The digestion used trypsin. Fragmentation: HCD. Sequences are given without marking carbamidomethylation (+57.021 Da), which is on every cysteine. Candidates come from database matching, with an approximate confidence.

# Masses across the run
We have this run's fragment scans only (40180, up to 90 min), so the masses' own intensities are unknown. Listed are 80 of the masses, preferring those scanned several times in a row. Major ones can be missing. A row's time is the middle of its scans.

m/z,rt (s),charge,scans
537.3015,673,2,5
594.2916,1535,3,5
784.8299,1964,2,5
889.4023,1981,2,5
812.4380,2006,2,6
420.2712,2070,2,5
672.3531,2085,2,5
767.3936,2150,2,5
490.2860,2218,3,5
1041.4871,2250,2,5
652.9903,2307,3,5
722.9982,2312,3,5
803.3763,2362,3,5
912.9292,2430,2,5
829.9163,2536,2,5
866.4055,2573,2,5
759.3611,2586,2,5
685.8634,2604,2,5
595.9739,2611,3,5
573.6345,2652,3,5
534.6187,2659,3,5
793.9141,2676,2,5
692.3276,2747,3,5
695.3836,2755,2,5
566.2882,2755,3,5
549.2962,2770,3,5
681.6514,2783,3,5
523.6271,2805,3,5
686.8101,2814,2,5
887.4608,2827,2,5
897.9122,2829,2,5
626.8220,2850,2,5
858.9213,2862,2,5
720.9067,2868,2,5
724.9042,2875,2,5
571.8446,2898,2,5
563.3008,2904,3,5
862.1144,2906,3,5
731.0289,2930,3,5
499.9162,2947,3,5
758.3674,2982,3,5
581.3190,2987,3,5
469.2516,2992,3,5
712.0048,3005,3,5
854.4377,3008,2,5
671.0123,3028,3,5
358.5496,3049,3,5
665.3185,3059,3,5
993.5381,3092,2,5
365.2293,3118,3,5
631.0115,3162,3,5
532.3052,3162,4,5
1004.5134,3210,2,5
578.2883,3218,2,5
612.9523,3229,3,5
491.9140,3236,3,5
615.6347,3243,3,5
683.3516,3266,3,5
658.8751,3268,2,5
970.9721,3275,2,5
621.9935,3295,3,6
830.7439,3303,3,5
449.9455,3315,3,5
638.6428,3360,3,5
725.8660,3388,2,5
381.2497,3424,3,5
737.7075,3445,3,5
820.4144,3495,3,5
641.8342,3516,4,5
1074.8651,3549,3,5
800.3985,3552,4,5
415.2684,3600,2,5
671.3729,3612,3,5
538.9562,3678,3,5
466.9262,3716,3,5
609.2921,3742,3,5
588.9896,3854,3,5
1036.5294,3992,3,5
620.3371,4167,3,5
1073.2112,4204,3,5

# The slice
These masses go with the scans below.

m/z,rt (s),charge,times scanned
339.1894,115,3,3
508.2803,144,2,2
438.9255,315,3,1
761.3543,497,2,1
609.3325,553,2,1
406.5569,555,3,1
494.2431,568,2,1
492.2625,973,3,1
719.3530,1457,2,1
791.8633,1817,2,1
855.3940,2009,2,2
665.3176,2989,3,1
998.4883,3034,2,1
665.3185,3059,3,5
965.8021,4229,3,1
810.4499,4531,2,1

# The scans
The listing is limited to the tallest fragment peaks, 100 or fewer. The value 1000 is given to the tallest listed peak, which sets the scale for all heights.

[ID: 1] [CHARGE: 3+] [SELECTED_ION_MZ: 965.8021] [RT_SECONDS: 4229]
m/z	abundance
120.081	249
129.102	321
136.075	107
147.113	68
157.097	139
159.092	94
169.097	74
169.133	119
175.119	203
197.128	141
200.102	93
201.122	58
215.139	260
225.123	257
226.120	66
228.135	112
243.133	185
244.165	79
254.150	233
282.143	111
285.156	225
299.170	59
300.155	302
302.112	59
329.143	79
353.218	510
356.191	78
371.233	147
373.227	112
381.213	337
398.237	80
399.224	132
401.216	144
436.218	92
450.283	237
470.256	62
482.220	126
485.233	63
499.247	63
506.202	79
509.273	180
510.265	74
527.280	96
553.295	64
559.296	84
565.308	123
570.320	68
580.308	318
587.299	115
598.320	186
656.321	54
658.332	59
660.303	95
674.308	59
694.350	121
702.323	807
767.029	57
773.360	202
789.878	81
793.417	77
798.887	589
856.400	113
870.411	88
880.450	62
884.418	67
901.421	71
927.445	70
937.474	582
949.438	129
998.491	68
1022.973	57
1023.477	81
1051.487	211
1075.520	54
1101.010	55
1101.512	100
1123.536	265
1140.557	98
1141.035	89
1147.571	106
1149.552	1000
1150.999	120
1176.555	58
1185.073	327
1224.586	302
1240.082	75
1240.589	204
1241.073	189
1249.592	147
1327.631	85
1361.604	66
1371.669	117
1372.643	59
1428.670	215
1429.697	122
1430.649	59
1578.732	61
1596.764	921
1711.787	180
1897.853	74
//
What it could be:
* ELGVQAPVGFWDPAGFTADGSVEDFKR: 0.99
Ion assignments: 120.081 (imm(F)), 129.102 (int(GV-CO)), 157.097 (int(GV)), 159.092 (imm(W)), 169.097 (int(AP)), 169.133 (int(PV-CO)), 175.119 (y_1), 197.128 (int(PV)), 200.102 (int(QA)), 215.139 (a_2), 225.123 (b_2-H2O), 226.120 (int(PAG)), 228.135 (int(VQ)), 243.133 (b_2), 254.150 (int(PVG)), 282.143 (b_3-H2O), 285.156 (int(GVQ)), 299.170 (int(VQA)), 300.155 (b_3), 302.112 (int(WD)), 356.191 (int(GVQA)), 381.213 (b_4-H2O), 398.237 (int(LGVQ)), 399.224 (b_4), 401.216 (int(PVGF)), 450.283 (y_3), 506.202 (int(GFWD)), 509.273 (b_5-H2O), 527.280 (b_5), 565.308 (y_4), 570.320 (a_6), 580.308 (b_6-H2O), 587.299 (int(PVGFW)), 598.320 (b_6), 694.350 (y_5), 702.323 (int(PVGFWD)), 789.878 (y_15-H2O 2+), 793.417 (y_6), 798.887 (y_15 2+), 856.400 (y_16 2+), 880.450 (y_7), 937.474 (y_8), 949.438 (y_17 2+), 1022.973 (y_18 2+), 1023.477 (y_18 2+ 13C), 1051.487 (y_19 2+), 1101.010 (y_20 2+), 1101.512 (y_20 2+ 13C), 1123.536 (y_10), 1141.035 (y_21-NH3 2+), 1149.552 (y_21 2+), 1176.555 (y_22-NH3 2+), 1185.073 (y_22 2+), 1224.586 (y_11), 1240.082 (y_23-H2O 2+), 1240.589 (y_23-NH3 2+), 1428.670 (y_13), 1596.764 (y_15), 1711.787 (y_16), 1897.853 (y_17)

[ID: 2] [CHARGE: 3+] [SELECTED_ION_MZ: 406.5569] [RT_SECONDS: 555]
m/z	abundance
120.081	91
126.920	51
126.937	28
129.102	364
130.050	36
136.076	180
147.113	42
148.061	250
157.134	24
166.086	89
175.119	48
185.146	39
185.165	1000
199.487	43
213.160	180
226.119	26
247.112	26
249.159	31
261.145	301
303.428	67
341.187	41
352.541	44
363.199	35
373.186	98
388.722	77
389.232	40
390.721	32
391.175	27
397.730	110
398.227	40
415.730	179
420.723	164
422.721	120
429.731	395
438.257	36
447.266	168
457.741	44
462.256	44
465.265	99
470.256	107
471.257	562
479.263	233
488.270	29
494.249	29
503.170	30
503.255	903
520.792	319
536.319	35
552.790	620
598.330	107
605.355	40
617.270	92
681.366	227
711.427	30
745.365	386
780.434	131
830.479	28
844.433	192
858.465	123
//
What it could be:
* LVM[Oxidation]SRPEKIE: 0.99
Ion assignments: 130.050 (y_1-H2O), 148.061 (y_1), 185.165 (a_2), 213.160 (b_2), 247.112 (int(VM[Oxidation])), 261.145 (y_2), 391.175 (int(M[Oxidation]SR)), 470.256 (b_8-H2O 2+), 471.257 (y_8-CH4SO 2+), 479.263 (b_8 2+), 494.249 (y_8-H2O 2+), 503.255 (y_8 2+), 520.792 (y_9-CH4SO 2+), 552.790 (y_9 2+), 858.465 (y_7)

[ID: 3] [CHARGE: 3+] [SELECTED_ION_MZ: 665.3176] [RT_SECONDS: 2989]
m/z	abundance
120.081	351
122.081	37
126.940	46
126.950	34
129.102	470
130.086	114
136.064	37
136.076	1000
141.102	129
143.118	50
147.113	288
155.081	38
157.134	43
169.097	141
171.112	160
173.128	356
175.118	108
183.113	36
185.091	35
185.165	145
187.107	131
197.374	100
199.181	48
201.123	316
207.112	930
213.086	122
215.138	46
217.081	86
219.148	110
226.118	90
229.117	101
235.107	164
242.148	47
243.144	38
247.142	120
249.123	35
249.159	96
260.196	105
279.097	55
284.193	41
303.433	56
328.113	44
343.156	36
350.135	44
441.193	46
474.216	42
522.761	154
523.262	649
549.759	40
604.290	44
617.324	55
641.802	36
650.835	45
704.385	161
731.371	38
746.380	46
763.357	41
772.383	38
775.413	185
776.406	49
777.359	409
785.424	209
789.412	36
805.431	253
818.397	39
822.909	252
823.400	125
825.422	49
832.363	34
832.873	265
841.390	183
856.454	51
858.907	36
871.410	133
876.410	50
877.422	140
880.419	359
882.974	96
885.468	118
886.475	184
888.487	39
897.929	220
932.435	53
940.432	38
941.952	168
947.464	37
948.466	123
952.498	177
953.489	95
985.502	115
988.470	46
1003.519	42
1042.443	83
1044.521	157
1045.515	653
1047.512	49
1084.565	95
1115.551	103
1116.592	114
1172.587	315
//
What it could be:
* AYDTENKGYFTSDELLK: 0.99
Ion assignments: 120.081 (imm(F)), 129.102 (y_1-H2O), 130.086 (y_1-NH3), 136.076 (imm(Y)), 147.113 (y_1), 207.112 (a_2), 235.107 (b_2), 260.196 (y_2), 350.135 (b_3), 650.835 (y_11 2+), 704.385 (y_6), 772.383 (y_13 2+), 805.431 (y_7), 822.909 (y_14 2+), 871.410 (y_15-H2O 2+), 880.419 (y_15 2+), 952.498 (y_8), 1042.443 (b_9), 1115.551 (y_9), 1172.587 (y_10)

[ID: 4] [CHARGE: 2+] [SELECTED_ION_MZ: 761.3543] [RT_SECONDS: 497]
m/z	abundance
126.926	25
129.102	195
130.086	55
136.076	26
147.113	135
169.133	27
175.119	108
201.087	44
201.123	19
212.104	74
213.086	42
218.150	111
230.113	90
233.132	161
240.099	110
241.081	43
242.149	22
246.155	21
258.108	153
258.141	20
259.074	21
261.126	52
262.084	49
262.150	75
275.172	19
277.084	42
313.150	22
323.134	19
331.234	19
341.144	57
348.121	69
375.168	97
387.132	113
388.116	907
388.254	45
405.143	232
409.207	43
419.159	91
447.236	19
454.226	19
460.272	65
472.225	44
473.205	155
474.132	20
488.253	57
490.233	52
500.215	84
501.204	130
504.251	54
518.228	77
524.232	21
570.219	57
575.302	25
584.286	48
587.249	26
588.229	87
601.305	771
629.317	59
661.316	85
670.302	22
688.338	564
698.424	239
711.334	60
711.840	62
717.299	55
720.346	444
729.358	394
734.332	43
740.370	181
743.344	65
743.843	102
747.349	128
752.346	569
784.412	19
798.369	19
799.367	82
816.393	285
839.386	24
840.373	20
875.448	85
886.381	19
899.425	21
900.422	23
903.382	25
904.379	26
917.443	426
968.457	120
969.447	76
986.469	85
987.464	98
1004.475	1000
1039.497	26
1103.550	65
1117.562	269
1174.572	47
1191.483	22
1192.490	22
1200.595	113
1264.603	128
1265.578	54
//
What it could be:
* AEM[Oxidation]AVEKGDDELAK: 0.90
Ion assignments: 129.102 (y_1-H2O), 130.086 (y_1-NH3), 147.113 (y_1), 201.087 (b_2), 201.123 (y_2-NH3), 218.150 (y_2), 331.234 (y_3), 348.121 (b_3), 419.159 (b_4), 454.226 (b_5-CH4SO), 460.272 (y_4), 490.233 (a_5), 500.215 (b_5-H2O), 518.228 (b_5), 575.302 (y_5), 629.317 (y_12-CH4SO 2+), 661.316 (y_12 2+), 729.358 (prec-CH4SO 2+), 747.349 (y_7), 752.346 (prec-H2O 2+), 875.448 (y_8), 986.469 (y_9-H2O), 987.464 (y_9-NH3), 1004.475 (y_9), 1103.550 (y_10), 1191.483 (b_11), 1192.490 (b_11 13C)

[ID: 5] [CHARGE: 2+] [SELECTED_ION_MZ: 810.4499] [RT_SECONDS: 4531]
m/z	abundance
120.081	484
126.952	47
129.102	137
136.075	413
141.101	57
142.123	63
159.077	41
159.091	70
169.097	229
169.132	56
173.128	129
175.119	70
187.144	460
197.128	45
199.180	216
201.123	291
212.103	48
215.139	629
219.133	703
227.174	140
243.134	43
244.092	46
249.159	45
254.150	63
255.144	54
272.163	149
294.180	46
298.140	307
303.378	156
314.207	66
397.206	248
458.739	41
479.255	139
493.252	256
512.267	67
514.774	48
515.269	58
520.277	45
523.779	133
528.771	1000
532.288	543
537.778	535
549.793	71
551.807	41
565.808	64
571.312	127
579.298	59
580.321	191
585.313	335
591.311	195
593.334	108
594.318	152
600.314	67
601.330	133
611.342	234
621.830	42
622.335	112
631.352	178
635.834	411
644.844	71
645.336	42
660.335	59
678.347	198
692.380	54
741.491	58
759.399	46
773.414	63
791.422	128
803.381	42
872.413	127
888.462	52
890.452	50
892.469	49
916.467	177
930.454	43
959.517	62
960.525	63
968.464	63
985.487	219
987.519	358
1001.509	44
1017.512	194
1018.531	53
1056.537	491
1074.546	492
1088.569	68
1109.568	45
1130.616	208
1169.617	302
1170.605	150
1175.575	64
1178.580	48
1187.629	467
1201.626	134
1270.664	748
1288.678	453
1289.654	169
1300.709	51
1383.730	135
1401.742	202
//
What it could be:
* LTPAEVKDYLASIIS: 0.99
Ion assignments: 136.075 (imm(Y)), 187.144 (a_2), 197.128 (b_2-H2O), 201.123 (y_2-H2O), 215.139 (b_2), 219.133 (y_2), 294.180 (b_3-H2O), 298.140 (int(PAE)), 314.207 (y_3-H2O), 397.206 (int(PAEV)), 512.267 (b_5), 520.277 (int(KDYL)), 565.808 (b_10 2+), 593.334 (b_6-H2O), 601.330 (b_11 2+), 611.342 (b_6), 635.834 (b_12-H2O 2+), 644.844 (b_12 2+), 692.380 (b_13-H2O 2+), 1017.512 (b_9), 1130.616 (b_10), 1201.626 (b_11), 1270.664 (b_12-H2O), 1288.678 (b_12), 1383.730 (b_13-H2O), 1401.742 (b_13)

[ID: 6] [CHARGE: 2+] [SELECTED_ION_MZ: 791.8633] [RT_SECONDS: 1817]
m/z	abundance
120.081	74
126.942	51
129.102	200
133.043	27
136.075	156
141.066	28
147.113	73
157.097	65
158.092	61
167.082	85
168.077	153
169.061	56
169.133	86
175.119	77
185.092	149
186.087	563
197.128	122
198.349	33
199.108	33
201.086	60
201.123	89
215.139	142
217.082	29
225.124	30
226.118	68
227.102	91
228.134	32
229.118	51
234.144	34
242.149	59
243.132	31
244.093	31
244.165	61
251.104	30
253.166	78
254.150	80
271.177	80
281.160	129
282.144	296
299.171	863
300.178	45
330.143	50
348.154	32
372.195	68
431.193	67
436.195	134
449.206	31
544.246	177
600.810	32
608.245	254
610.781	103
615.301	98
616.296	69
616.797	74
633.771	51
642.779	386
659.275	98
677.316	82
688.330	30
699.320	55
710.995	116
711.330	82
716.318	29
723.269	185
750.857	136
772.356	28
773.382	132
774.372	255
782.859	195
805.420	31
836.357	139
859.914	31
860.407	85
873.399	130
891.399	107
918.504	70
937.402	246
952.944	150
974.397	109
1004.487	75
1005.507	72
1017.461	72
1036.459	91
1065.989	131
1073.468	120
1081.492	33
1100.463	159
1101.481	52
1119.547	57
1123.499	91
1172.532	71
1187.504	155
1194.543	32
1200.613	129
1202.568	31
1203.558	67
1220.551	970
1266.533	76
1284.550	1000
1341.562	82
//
What it could be:
* QGIPSYTLDGDNM[Oxidation]R: 0.99
Ion assignments: 136.075 (imm(Y)), 157.097 (int(PS-CO)), 158.092 (a_2), 167.082 (int(PS-H2O)), 168.077 (b_2-H2O), 169.061 (b_2-NH3), 175.119 (y_1), 185.092 (int(PS)), 186.087 (b_2), 197.128 (int(TL-H2O)), 201.123 (int(LD-CO)), 215.139 (int(TL)), 229.118 (int(LD)), 251.104 (int(SY)), 271.177 (a_3), 281.160 (b_3-H2O), 282.144 (b_3-NH3), 299.171 (b_3), 330.143 (int(PSY-H2O)), 348.154 (int(PSY)), 372.195 (y_3-CH4SO), 436.195 (y_3), 449.206 (int(PSYT)), 544.246 (y_5-CH4SO), 608.245 (y_5), 610.781 (y_11-CH4SO 2+), 633.771 (y_11-H2O 2+), 642.779 (y_11 2+), 659.275 (y_6-CH4SO), 677.316 (int(PSYTLD)), 699.320 (y_12 2+), 723.269 (y_6), 772.356 (y_7-CH4SO), 782.859 (prec-H2O 2+), 836.357 (y_7), 873.399 (y_8-CH4SO), 937.402 (y_8), 1100.463 (y_9), 1123.499 (y_10-CH4SO), 1187.504 (y_10), 1220.551 (y_11-CH4SO), 1266.533 (y_11-H2O), 1284.550 (y_11)

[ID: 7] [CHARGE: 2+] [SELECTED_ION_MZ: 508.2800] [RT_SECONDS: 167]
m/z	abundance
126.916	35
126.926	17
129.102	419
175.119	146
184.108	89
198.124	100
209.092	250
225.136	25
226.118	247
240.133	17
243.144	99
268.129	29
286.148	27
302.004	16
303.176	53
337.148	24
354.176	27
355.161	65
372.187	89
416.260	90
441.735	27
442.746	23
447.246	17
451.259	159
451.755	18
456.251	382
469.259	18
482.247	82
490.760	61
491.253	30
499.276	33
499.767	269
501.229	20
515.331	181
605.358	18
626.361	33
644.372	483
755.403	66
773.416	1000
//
What it could be:
* NKEEVIQR: 0.99
Ion assignments: 175.119 (y_1), 225.136 (b_2-H2O), 226.118 (b_2-NH3), 243.144 (b_2), 286.148 (y_2-NH3), 303.176 (y_2), 354.176 (b_3-H2O), 355.161 (b_3-NH3), 372.187 (b_3), 416.260 (y_3), 442.746 (y_7-NH3 2+), 451.259 (y_7 2+), 499.276 (prec-H2O 2+), 499.767 (prec-NH3 2+), 501.229 (b_4), 515.331 (y_4), 626.361 (y_5-H2O), 644.372 (y_5), 755.403 (y_6-H2O), 773.416 (y_6)

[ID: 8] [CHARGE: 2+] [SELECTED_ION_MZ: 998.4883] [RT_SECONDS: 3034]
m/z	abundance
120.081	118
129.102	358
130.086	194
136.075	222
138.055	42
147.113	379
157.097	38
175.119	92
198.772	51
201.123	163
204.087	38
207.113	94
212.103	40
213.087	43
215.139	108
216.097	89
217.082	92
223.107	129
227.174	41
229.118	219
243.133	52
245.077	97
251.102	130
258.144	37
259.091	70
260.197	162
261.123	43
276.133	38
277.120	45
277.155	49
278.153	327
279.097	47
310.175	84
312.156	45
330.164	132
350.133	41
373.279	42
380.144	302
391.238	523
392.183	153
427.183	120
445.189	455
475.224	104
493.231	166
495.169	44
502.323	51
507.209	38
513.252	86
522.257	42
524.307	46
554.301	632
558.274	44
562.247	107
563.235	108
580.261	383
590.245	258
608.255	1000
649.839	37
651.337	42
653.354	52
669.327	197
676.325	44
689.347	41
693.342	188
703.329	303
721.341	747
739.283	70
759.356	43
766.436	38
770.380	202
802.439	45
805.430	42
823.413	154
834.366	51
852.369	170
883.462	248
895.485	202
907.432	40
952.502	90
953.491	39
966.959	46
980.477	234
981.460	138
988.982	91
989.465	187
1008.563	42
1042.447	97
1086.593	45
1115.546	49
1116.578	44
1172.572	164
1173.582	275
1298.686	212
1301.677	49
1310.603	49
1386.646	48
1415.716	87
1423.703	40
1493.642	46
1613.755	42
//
What it could be:
* AYDTENKGYFTSDELLK picked at isotope +2: 0.65
* AYDTEN[Deamidated]KGYFTSDELLK picked at isotope +1: 0.10
Ion assignments for the leading candidate: 120.081 (imm(F)), 129.102 (y_1-H2O), 130.086 (y_1-NH3), 136.075 (imm(Y)), 147.113 (y_1), 207.113 (a_2), 260.197 (y_2), 350.133 (b_3), 373.279 (y_3), 502.323 (y_4), 558.274 (y_9 2+), 805.430 (y_7), 952.502 (y_8), 1042.447 (b_9), 1115.546 (y_9), 1172.572 (y_10), 1173.582 (y_10 13C)

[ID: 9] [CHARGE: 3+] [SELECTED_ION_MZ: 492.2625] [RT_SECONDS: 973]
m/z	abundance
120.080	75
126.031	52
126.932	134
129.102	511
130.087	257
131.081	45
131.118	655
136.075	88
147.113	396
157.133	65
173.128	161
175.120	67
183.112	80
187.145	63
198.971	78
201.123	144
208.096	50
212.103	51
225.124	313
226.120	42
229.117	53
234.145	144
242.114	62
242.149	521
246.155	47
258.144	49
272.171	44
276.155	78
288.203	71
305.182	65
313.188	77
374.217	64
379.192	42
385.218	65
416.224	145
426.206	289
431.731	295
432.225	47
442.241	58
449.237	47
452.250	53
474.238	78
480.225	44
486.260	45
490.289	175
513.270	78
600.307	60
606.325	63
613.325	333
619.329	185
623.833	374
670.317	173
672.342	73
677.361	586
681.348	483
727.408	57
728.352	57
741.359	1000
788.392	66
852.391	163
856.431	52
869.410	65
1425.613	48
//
What it could be:
* LDLRDDKETLEK: 0.70
* LDLRDDKETIEK: 0.30
Ion assignments for the leading candidate: 129.102 (y_1-H2O), 130.087 (y_1-NH3), 147.113 (y_1), 201.123 (a_2), 229.117 (b_2), 258.144 (y_2-H2O), 276.155 (y_2), 374.217 (y_6 2+), 385.218 (int(DLR)), 416.224 (y_10 3+), 431.731 (y_7 2+), 486.260 (prec-H2O 3+), 490.289 (y_4), 600.307 (b_10 2+), 613.325 (b_5), 619.329 (y_5), 623.833 (y_10 2+), 672.342 (y_11-H2O 2+), 681.348 (y_11 2+), 728.352 (b_6)
Likely also present: LQAAM[Oxidation]FASK (2+), giving 234.145 (y_2), 242.149 (b_2), 305.182 (y_3), 313.188 (b_3), 452.250 (y_4), 670.317 (y_6), 741.359 (y_7)

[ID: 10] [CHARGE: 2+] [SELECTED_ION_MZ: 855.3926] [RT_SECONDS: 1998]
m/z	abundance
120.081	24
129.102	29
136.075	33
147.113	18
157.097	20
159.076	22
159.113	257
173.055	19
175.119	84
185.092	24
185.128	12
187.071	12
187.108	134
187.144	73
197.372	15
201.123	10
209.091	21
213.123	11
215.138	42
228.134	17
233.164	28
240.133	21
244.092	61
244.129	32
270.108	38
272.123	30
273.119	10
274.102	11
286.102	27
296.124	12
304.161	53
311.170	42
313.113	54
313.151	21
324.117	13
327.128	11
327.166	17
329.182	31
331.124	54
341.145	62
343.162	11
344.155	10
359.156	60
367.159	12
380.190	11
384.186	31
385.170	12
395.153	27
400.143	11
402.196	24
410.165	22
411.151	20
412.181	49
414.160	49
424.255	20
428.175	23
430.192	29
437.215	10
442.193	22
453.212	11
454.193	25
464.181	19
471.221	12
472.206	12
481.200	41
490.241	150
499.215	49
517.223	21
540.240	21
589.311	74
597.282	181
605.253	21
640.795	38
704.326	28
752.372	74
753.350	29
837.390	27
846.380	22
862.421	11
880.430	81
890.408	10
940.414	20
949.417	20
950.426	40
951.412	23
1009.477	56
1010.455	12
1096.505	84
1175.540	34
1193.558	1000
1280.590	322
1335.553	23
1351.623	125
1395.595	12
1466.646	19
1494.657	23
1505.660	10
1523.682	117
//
What it could be:
* SVGDASPSEQYVWER: 0.99
Ion assignments: 129.102 (int(VG-CO)), 136.075 (imm(Y)), 157.097 (int(VG)), 159.076 (int(AS)), 159.113 (a_2), 173.055 (int(GD)), 175.119 (y_1), 185.092 (int(SP)), 187.071 (int(DA)), 187.108 (b_2), 244.092 (int(GDA)), 244.129 (b_3), 272.123 (int(VGD)), 274.102 (int(DAS)), 304.161 (y_2), 331.124 (int(GDAS)), 341.145 (b_4-H2O), 343.162 (int(VGDA)), 359.156 (b_4), 402.196 (a_5), 412.181 (b_5-H2O), 430.192 (b_5), 442.193 (int(PSEQ)), 490.241 (y_3), 499.215 (b_6-H2O), 517.223 (b_6), 540.240 (y_8-NH3 2+), 589.311 (y_4), 597.282 (y_9 2+), 605.253 (int(PSEQY)), 640.795 (y_10 2+), 704.326 (int(PSEQYV)), 752.372 (y_5), 846.380 (prec-H2O 2+), 862.421 (y_6-H2O), 880.430 (y_6), 1009.477 (y_7), 1096.505 (y_8), 1175.540 (y_9-H2O), 1193.558 (y_9), 1280.590 (y_10), 1351.623 (y_11), 1466.646 (y_12), 1505.660 (y_13-H2O), 1523.682 (y_13)

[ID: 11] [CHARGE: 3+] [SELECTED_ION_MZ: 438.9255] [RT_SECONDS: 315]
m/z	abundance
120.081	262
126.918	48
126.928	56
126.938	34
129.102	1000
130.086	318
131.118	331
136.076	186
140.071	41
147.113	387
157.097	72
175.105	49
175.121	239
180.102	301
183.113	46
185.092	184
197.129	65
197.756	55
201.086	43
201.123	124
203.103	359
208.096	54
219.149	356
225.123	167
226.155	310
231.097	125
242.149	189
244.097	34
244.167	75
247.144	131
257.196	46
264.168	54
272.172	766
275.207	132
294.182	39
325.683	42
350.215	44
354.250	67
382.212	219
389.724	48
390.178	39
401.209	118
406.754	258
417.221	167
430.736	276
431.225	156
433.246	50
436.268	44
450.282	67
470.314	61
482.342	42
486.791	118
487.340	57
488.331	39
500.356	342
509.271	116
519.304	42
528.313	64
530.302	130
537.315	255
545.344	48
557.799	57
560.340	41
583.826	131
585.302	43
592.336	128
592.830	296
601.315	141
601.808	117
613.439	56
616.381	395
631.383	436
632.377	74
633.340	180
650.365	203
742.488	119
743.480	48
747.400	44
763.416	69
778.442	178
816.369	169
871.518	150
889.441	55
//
What it could be:
* LQTTEELPKKK: 0.99
Ion assignments: 129.102 (y_1-H2O), 130.086 (y_1-NH3), 147.113 (y_1), 225.123 (b_2-NH3), 242.149 (b_2), 257.196 (y_2-H2O), 275.207 (y_2), 354.250 (int(PKK)), 433.246 (prec-NH3 3+), 436.268 (y_7 2+), 482.342 (y_4-H2O), 486.791 (y_8 2+), 500.356 (y_4), 528.313 (y_9-H2O 2+), 537.315 (y_9 2+), 592.336 (y_10-H2O 2+), 592.830 (y_10-NH3 2+), 613.439 (y_5), 742.488 (y_6), 871.518 (y_7)

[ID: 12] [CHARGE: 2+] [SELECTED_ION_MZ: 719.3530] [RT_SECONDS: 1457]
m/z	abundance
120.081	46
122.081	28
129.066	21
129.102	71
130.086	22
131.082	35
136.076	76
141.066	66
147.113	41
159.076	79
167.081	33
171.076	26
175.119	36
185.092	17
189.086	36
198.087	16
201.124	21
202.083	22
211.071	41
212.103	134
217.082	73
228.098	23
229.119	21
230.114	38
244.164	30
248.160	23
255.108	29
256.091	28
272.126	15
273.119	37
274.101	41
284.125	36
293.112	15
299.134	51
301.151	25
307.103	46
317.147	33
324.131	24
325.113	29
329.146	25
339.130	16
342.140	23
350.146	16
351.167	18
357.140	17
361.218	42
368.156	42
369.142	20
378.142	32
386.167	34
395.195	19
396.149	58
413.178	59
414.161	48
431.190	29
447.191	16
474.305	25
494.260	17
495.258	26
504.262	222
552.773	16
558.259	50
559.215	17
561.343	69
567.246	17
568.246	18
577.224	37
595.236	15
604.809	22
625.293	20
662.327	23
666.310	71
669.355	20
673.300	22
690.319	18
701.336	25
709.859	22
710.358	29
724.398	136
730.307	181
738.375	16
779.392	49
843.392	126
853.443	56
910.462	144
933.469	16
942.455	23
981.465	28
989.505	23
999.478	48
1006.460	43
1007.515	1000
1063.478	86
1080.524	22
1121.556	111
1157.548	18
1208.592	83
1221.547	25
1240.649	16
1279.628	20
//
What it could be:
* ASASNPGEYSLSVR: 0.99
Ion assignments: 131.082 (a_2), 136.076 (imm(Y)), 141.066 (b_2-H2O), 159.076 (b_2), 175.119 (y_1), 201.124 (int(SL)), 202.083 (int(SN)), 212.103 (b_3-H2O), 230.114 (b_3), 255.108 (int(ASN-H2O)), 273.119 (int(ASN)), 284.125 (int(PGE)), 293.112 (int(EY)), 299.134 (b_4-H2O), 317.147 (b_4), 361.218 (y_3), 413.178 (b_5-H2O), 414.161 (b_5-NH3), 431.190 (b_5), 447.191 (int(PGEY)), 474.305 (y_4), 495.258 (y_9-H2O 2+), 504.262 (y_9 2+), 552.773 (y_10-NH3 2+), 567.246 (b_7-H2O), 724.398 (y_6), 853.443 (y_7), 910.462 (y_8), 989.505 (y_9-H2O), 1007.515 (y_9), 1121.556 (y_10), 1208.592 (y_11), 1279.628 (y_12)

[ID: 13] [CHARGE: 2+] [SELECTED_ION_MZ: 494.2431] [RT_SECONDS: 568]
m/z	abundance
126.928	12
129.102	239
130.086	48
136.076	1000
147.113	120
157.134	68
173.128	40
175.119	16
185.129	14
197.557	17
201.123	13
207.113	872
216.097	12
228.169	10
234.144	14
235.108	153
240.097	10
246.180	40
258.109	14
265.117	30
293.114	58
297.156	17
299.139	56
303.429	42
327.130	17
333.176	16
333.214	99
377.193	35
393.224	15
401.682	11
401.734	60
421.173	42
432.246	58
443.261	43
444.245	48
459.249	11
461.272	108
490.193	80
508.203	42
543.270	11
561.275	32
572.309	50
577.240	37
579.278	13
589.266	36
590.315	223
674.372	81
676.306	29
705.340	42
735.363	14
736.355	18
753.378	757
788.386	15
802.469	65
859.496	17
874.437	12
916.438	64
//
What it could be:
* AYYEQSVK: 0.99
Ion assignments: 129.102 (y_1-H2O), 130.086 (y_1-NH3), 136.076 (imm(Y)), 147.113 (y_1), 207.113 (a_2), 216.097 (int(QS)), 228.169 (y_2-H2O), 235.108 (b_2), 240.097 (int(EQ-H2O)), 246.180 (y_2), 258.109 (int(EQ)), 265.117 (int(YE-CO)), 293.114 (int(YE)), 333.214 (y_3), 377.193 (y_6 2+), 421.173 (int(YEQ)), 443.261 (y_4-H2O), 444.245 (y_4-NH3), 461.272 (y_4), 508.203 (int(YEQS)), 572.309 (y_5-H2O), 590.315 (y_5), 735.363 (y_6-H2O), 736.355 (y_6-NH3), 753.378 (y_6), 916.438 (y_7)

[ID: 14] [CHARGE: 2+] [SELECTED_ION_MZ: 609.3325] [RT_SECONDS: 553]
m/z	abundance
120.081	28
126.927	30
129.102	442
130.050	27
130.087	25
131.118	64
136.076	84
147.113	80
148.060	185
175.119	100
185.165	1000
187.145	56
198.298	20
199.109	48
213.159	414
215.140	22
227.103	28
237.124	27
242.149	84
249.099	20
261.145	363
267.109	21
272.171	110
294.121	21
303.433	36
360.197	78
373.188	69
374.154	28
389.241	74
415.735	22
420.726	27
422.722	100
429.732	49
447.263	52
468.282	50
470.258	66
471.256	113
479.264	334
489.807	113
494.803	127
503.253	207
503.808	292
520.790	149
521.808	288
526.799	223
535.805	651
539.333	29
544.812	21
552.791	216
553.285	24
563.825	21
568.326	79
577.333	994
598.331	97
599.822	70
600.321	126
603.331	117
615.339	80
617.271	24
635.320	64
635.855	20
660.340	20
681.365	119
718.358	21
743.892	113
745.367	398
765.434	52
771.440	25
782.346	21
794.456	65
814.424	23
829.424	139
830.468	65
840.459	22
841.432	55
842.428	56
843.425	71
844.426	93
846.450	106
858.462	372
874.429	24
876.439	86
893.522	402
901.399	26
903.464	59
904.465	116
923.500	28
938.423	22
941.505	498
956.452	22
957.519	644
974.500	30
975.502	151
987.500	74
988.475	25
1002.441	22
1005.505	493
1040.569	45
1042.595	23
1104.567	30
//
The same neutral mass as scan 2, at another charge and at about the same time. Recurring here: scan 2's b_2, b_8 2+, y_1, y_2, y_7, y_8 2+ and y_9 2+.
What it could be:
* LVM[Oxidation]SRPEKIE: 0.99
Ion assignments: 130.050 (y_1-H2O), 148.060 (y_1), 185.165 (a_2), 199.109 (int(PE-CO)), 213.159 (b_2), 227.103 (int(PE)), 261.145 (y_2), 360.197 (b_3), 389.241 (y_3), 420.726 (y_7-H2O 2+), 429.732 (y_7 2+), 468.282 (int(PEKI)), 470.258 (b_8-H2O 2+), 471.256 (y_8-CH4SO 2+), 479.264 (b_8 2+), 503.253 (y_8 2+), 520.790 (y_9-CH4SO 2+), 526.799 (b_9-H2O 2+), 535.805 (b_9 2+), 539.333 (b_5-CH4SO), 552.791 (y_9 2+), 577.333 (prec-CH4SO 2+), 600.321 (prec-H2O 2+), 603.331 (b_5), 615.339 (y_5), 771.440 (y_6), 829.424 (b_7), 840.459 (y_7-H2O), 841.432 (y_7-NH3), 842.428 (y_7-NH3 13C), 858.462 (y_7), 893.522 (b_8-CH4SO), 941.505 (y_8-CH4SO), 957.519 (b_8), 987.500 (y_8-H2O), 988.475 (y_8-NH3), 1005.505 (y_8), 1040.569 (y_9-CH4SO), 1104.567 (y_9)

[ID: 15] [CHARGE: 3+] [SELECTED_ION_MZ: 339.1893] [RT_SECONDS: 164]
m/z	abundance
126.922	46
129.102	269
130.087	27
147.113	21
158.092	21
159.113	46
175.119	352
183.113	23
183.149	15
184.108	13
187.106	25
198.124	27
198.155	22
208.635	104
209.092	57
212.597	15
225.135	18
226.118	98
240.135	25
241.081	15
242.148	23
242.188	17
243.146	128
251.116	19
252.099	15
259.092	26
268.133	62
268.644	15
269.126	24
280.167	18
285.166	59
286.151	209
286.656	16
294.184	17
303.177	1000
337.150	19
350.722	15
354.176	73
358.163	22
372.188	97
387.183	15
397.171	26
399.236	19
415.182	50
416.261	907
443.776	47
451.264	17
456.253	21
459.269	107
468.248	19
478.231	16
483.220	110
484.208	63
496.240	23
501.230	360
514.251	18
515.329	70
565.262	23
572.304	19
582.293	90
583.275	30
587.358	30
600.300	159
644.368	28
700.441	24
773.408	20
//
The same neutral mass as scan 7, in a different charge state and at about the same time. Shared peaks include that scan's b_4, y_1, y_2, y_3, y_4, y_5, y_6 and y_7 2+.
What it could be:
* NKEEVIQR: 0.99
Ion assignments: 158.092 (y_1-NH3), 175.119 (y_1), 208.635 (y_3 2+), 225.135 (b_2-H2O), 226.118 (b_2-NH3), 241.081 (int(EE-H2O)), 242.148 (int(IQ)), 243.146 (b_2), 251.116 (b_4 2+), 259.092 (int(EE)), 285.166 (y_2-H2O), 286.151 (y_2-NH3), 303.177 (y_2), 354.176 (b_3-H2O), 358.163 (int(EEV)), 372.188 (b_3), 399.236 (y_3-NH3), 416.261 (y_3), 451.264 (y_7 2+), 483.220 (b_4-H2O), 484.208 (b_4-NH3), 501.230 (b_4), 515.329 (y_4), 572.304 (a_5), 582.293 (b_5-H2O), 583.275 (b_5-NH3), 600.300 (b_5), 644.368 (y_5), 773.408 (y_6)

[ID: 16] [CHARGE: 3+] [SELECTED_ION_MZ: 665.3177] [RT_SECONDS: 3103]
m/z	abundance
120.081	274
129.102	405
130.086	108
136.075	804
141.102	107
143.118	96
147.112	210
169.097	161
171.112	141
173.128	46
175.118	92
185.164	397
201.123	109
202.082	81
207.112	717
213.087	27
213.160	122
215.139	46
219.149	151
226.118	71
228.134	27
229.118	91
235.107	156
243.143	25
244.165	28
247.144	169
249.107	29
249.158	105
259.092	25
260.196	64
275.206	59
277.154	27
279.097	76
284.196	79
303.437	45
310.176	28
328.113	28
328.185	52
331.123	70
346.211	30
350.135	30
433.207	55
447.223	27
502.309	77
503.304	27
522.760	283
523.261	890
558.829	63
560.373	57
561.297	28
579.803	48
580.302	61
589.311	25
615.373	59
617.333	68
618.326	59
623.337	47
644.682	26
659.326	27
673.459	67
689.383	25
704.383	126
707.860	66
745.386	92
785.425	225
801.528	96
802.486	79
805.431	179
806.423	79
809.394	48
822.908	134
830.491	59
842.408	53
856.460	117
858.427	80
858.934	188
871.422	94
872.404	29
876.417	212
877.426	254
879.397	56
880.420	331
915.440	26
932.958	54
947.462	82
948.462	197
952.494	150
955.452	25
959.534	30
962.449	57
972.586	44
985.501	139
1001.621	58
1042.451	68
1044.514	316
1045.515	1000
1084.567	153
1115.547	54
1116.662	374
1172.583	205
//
Same precursor as scan 3, but 2 min later. The peaks in common include that scan's y_2, y_6, y_7, y_8, y_9, y_10, y_14 2+ and y_15 2+.
What it could be:
* AYDTENKGYFTSDELLK: 0.99
Ion assignments: 120.081 (imm(F)), 129.102 (y_1-H2O), 130.086 (y_1-NH3), 136.075 (imm(Y)), 147.112 (y_1), 207.112 (a_2), 235.107 (b_2), 260.196 (y_2), 350.135 (b_3), 659.326 (prec-H2O 3+), 704.383 (y_6), 707.860 (y_12 2+), 805.431 (y_7), 822.908 (y_14 2+), 871.422 (y_15-H2O 2+), 879.397 (b_8), 880.420 (y_15 2+), 952.494 (y_8), 1042.451 (b_9), 1115.547 (y_9), 1172.583 (y_10)

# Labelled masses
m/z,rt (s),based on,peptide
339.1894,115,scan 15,NKEEVIQR
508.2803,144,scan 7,NKEEVIQR
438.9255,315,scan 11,LQTTEELPKKK
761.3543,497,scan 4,AEM[Oxidation]AVEKGDDELAK
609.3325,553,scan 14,LVM[Oxidation]SRPEKIE
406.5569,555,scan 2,LVM[Oxidation]SRPEKIE
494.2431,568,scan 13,AYYEQSVK
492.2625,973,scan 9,LDLRDDKETLEK (I or L uncertain)
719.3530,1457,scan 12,ASASNPGEYSLSVR
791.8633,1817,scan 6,QGIPSYTLDGDNM[Oxidation]R
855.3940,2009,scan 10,SVGDASPSEQYVWER
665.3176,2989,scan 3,AYDTENKGYFTSDELLK
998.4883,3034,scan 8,AYDTENKGYFTSDELLK picked at isotope +2 (uncertain)
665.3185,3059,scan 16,AYDTENKGYFTSDELLK
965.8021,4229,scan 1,ELGVQAPVGFWDPAGFTADGSVEDFKR
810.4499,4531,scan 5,LTPAEVKDYLASIIS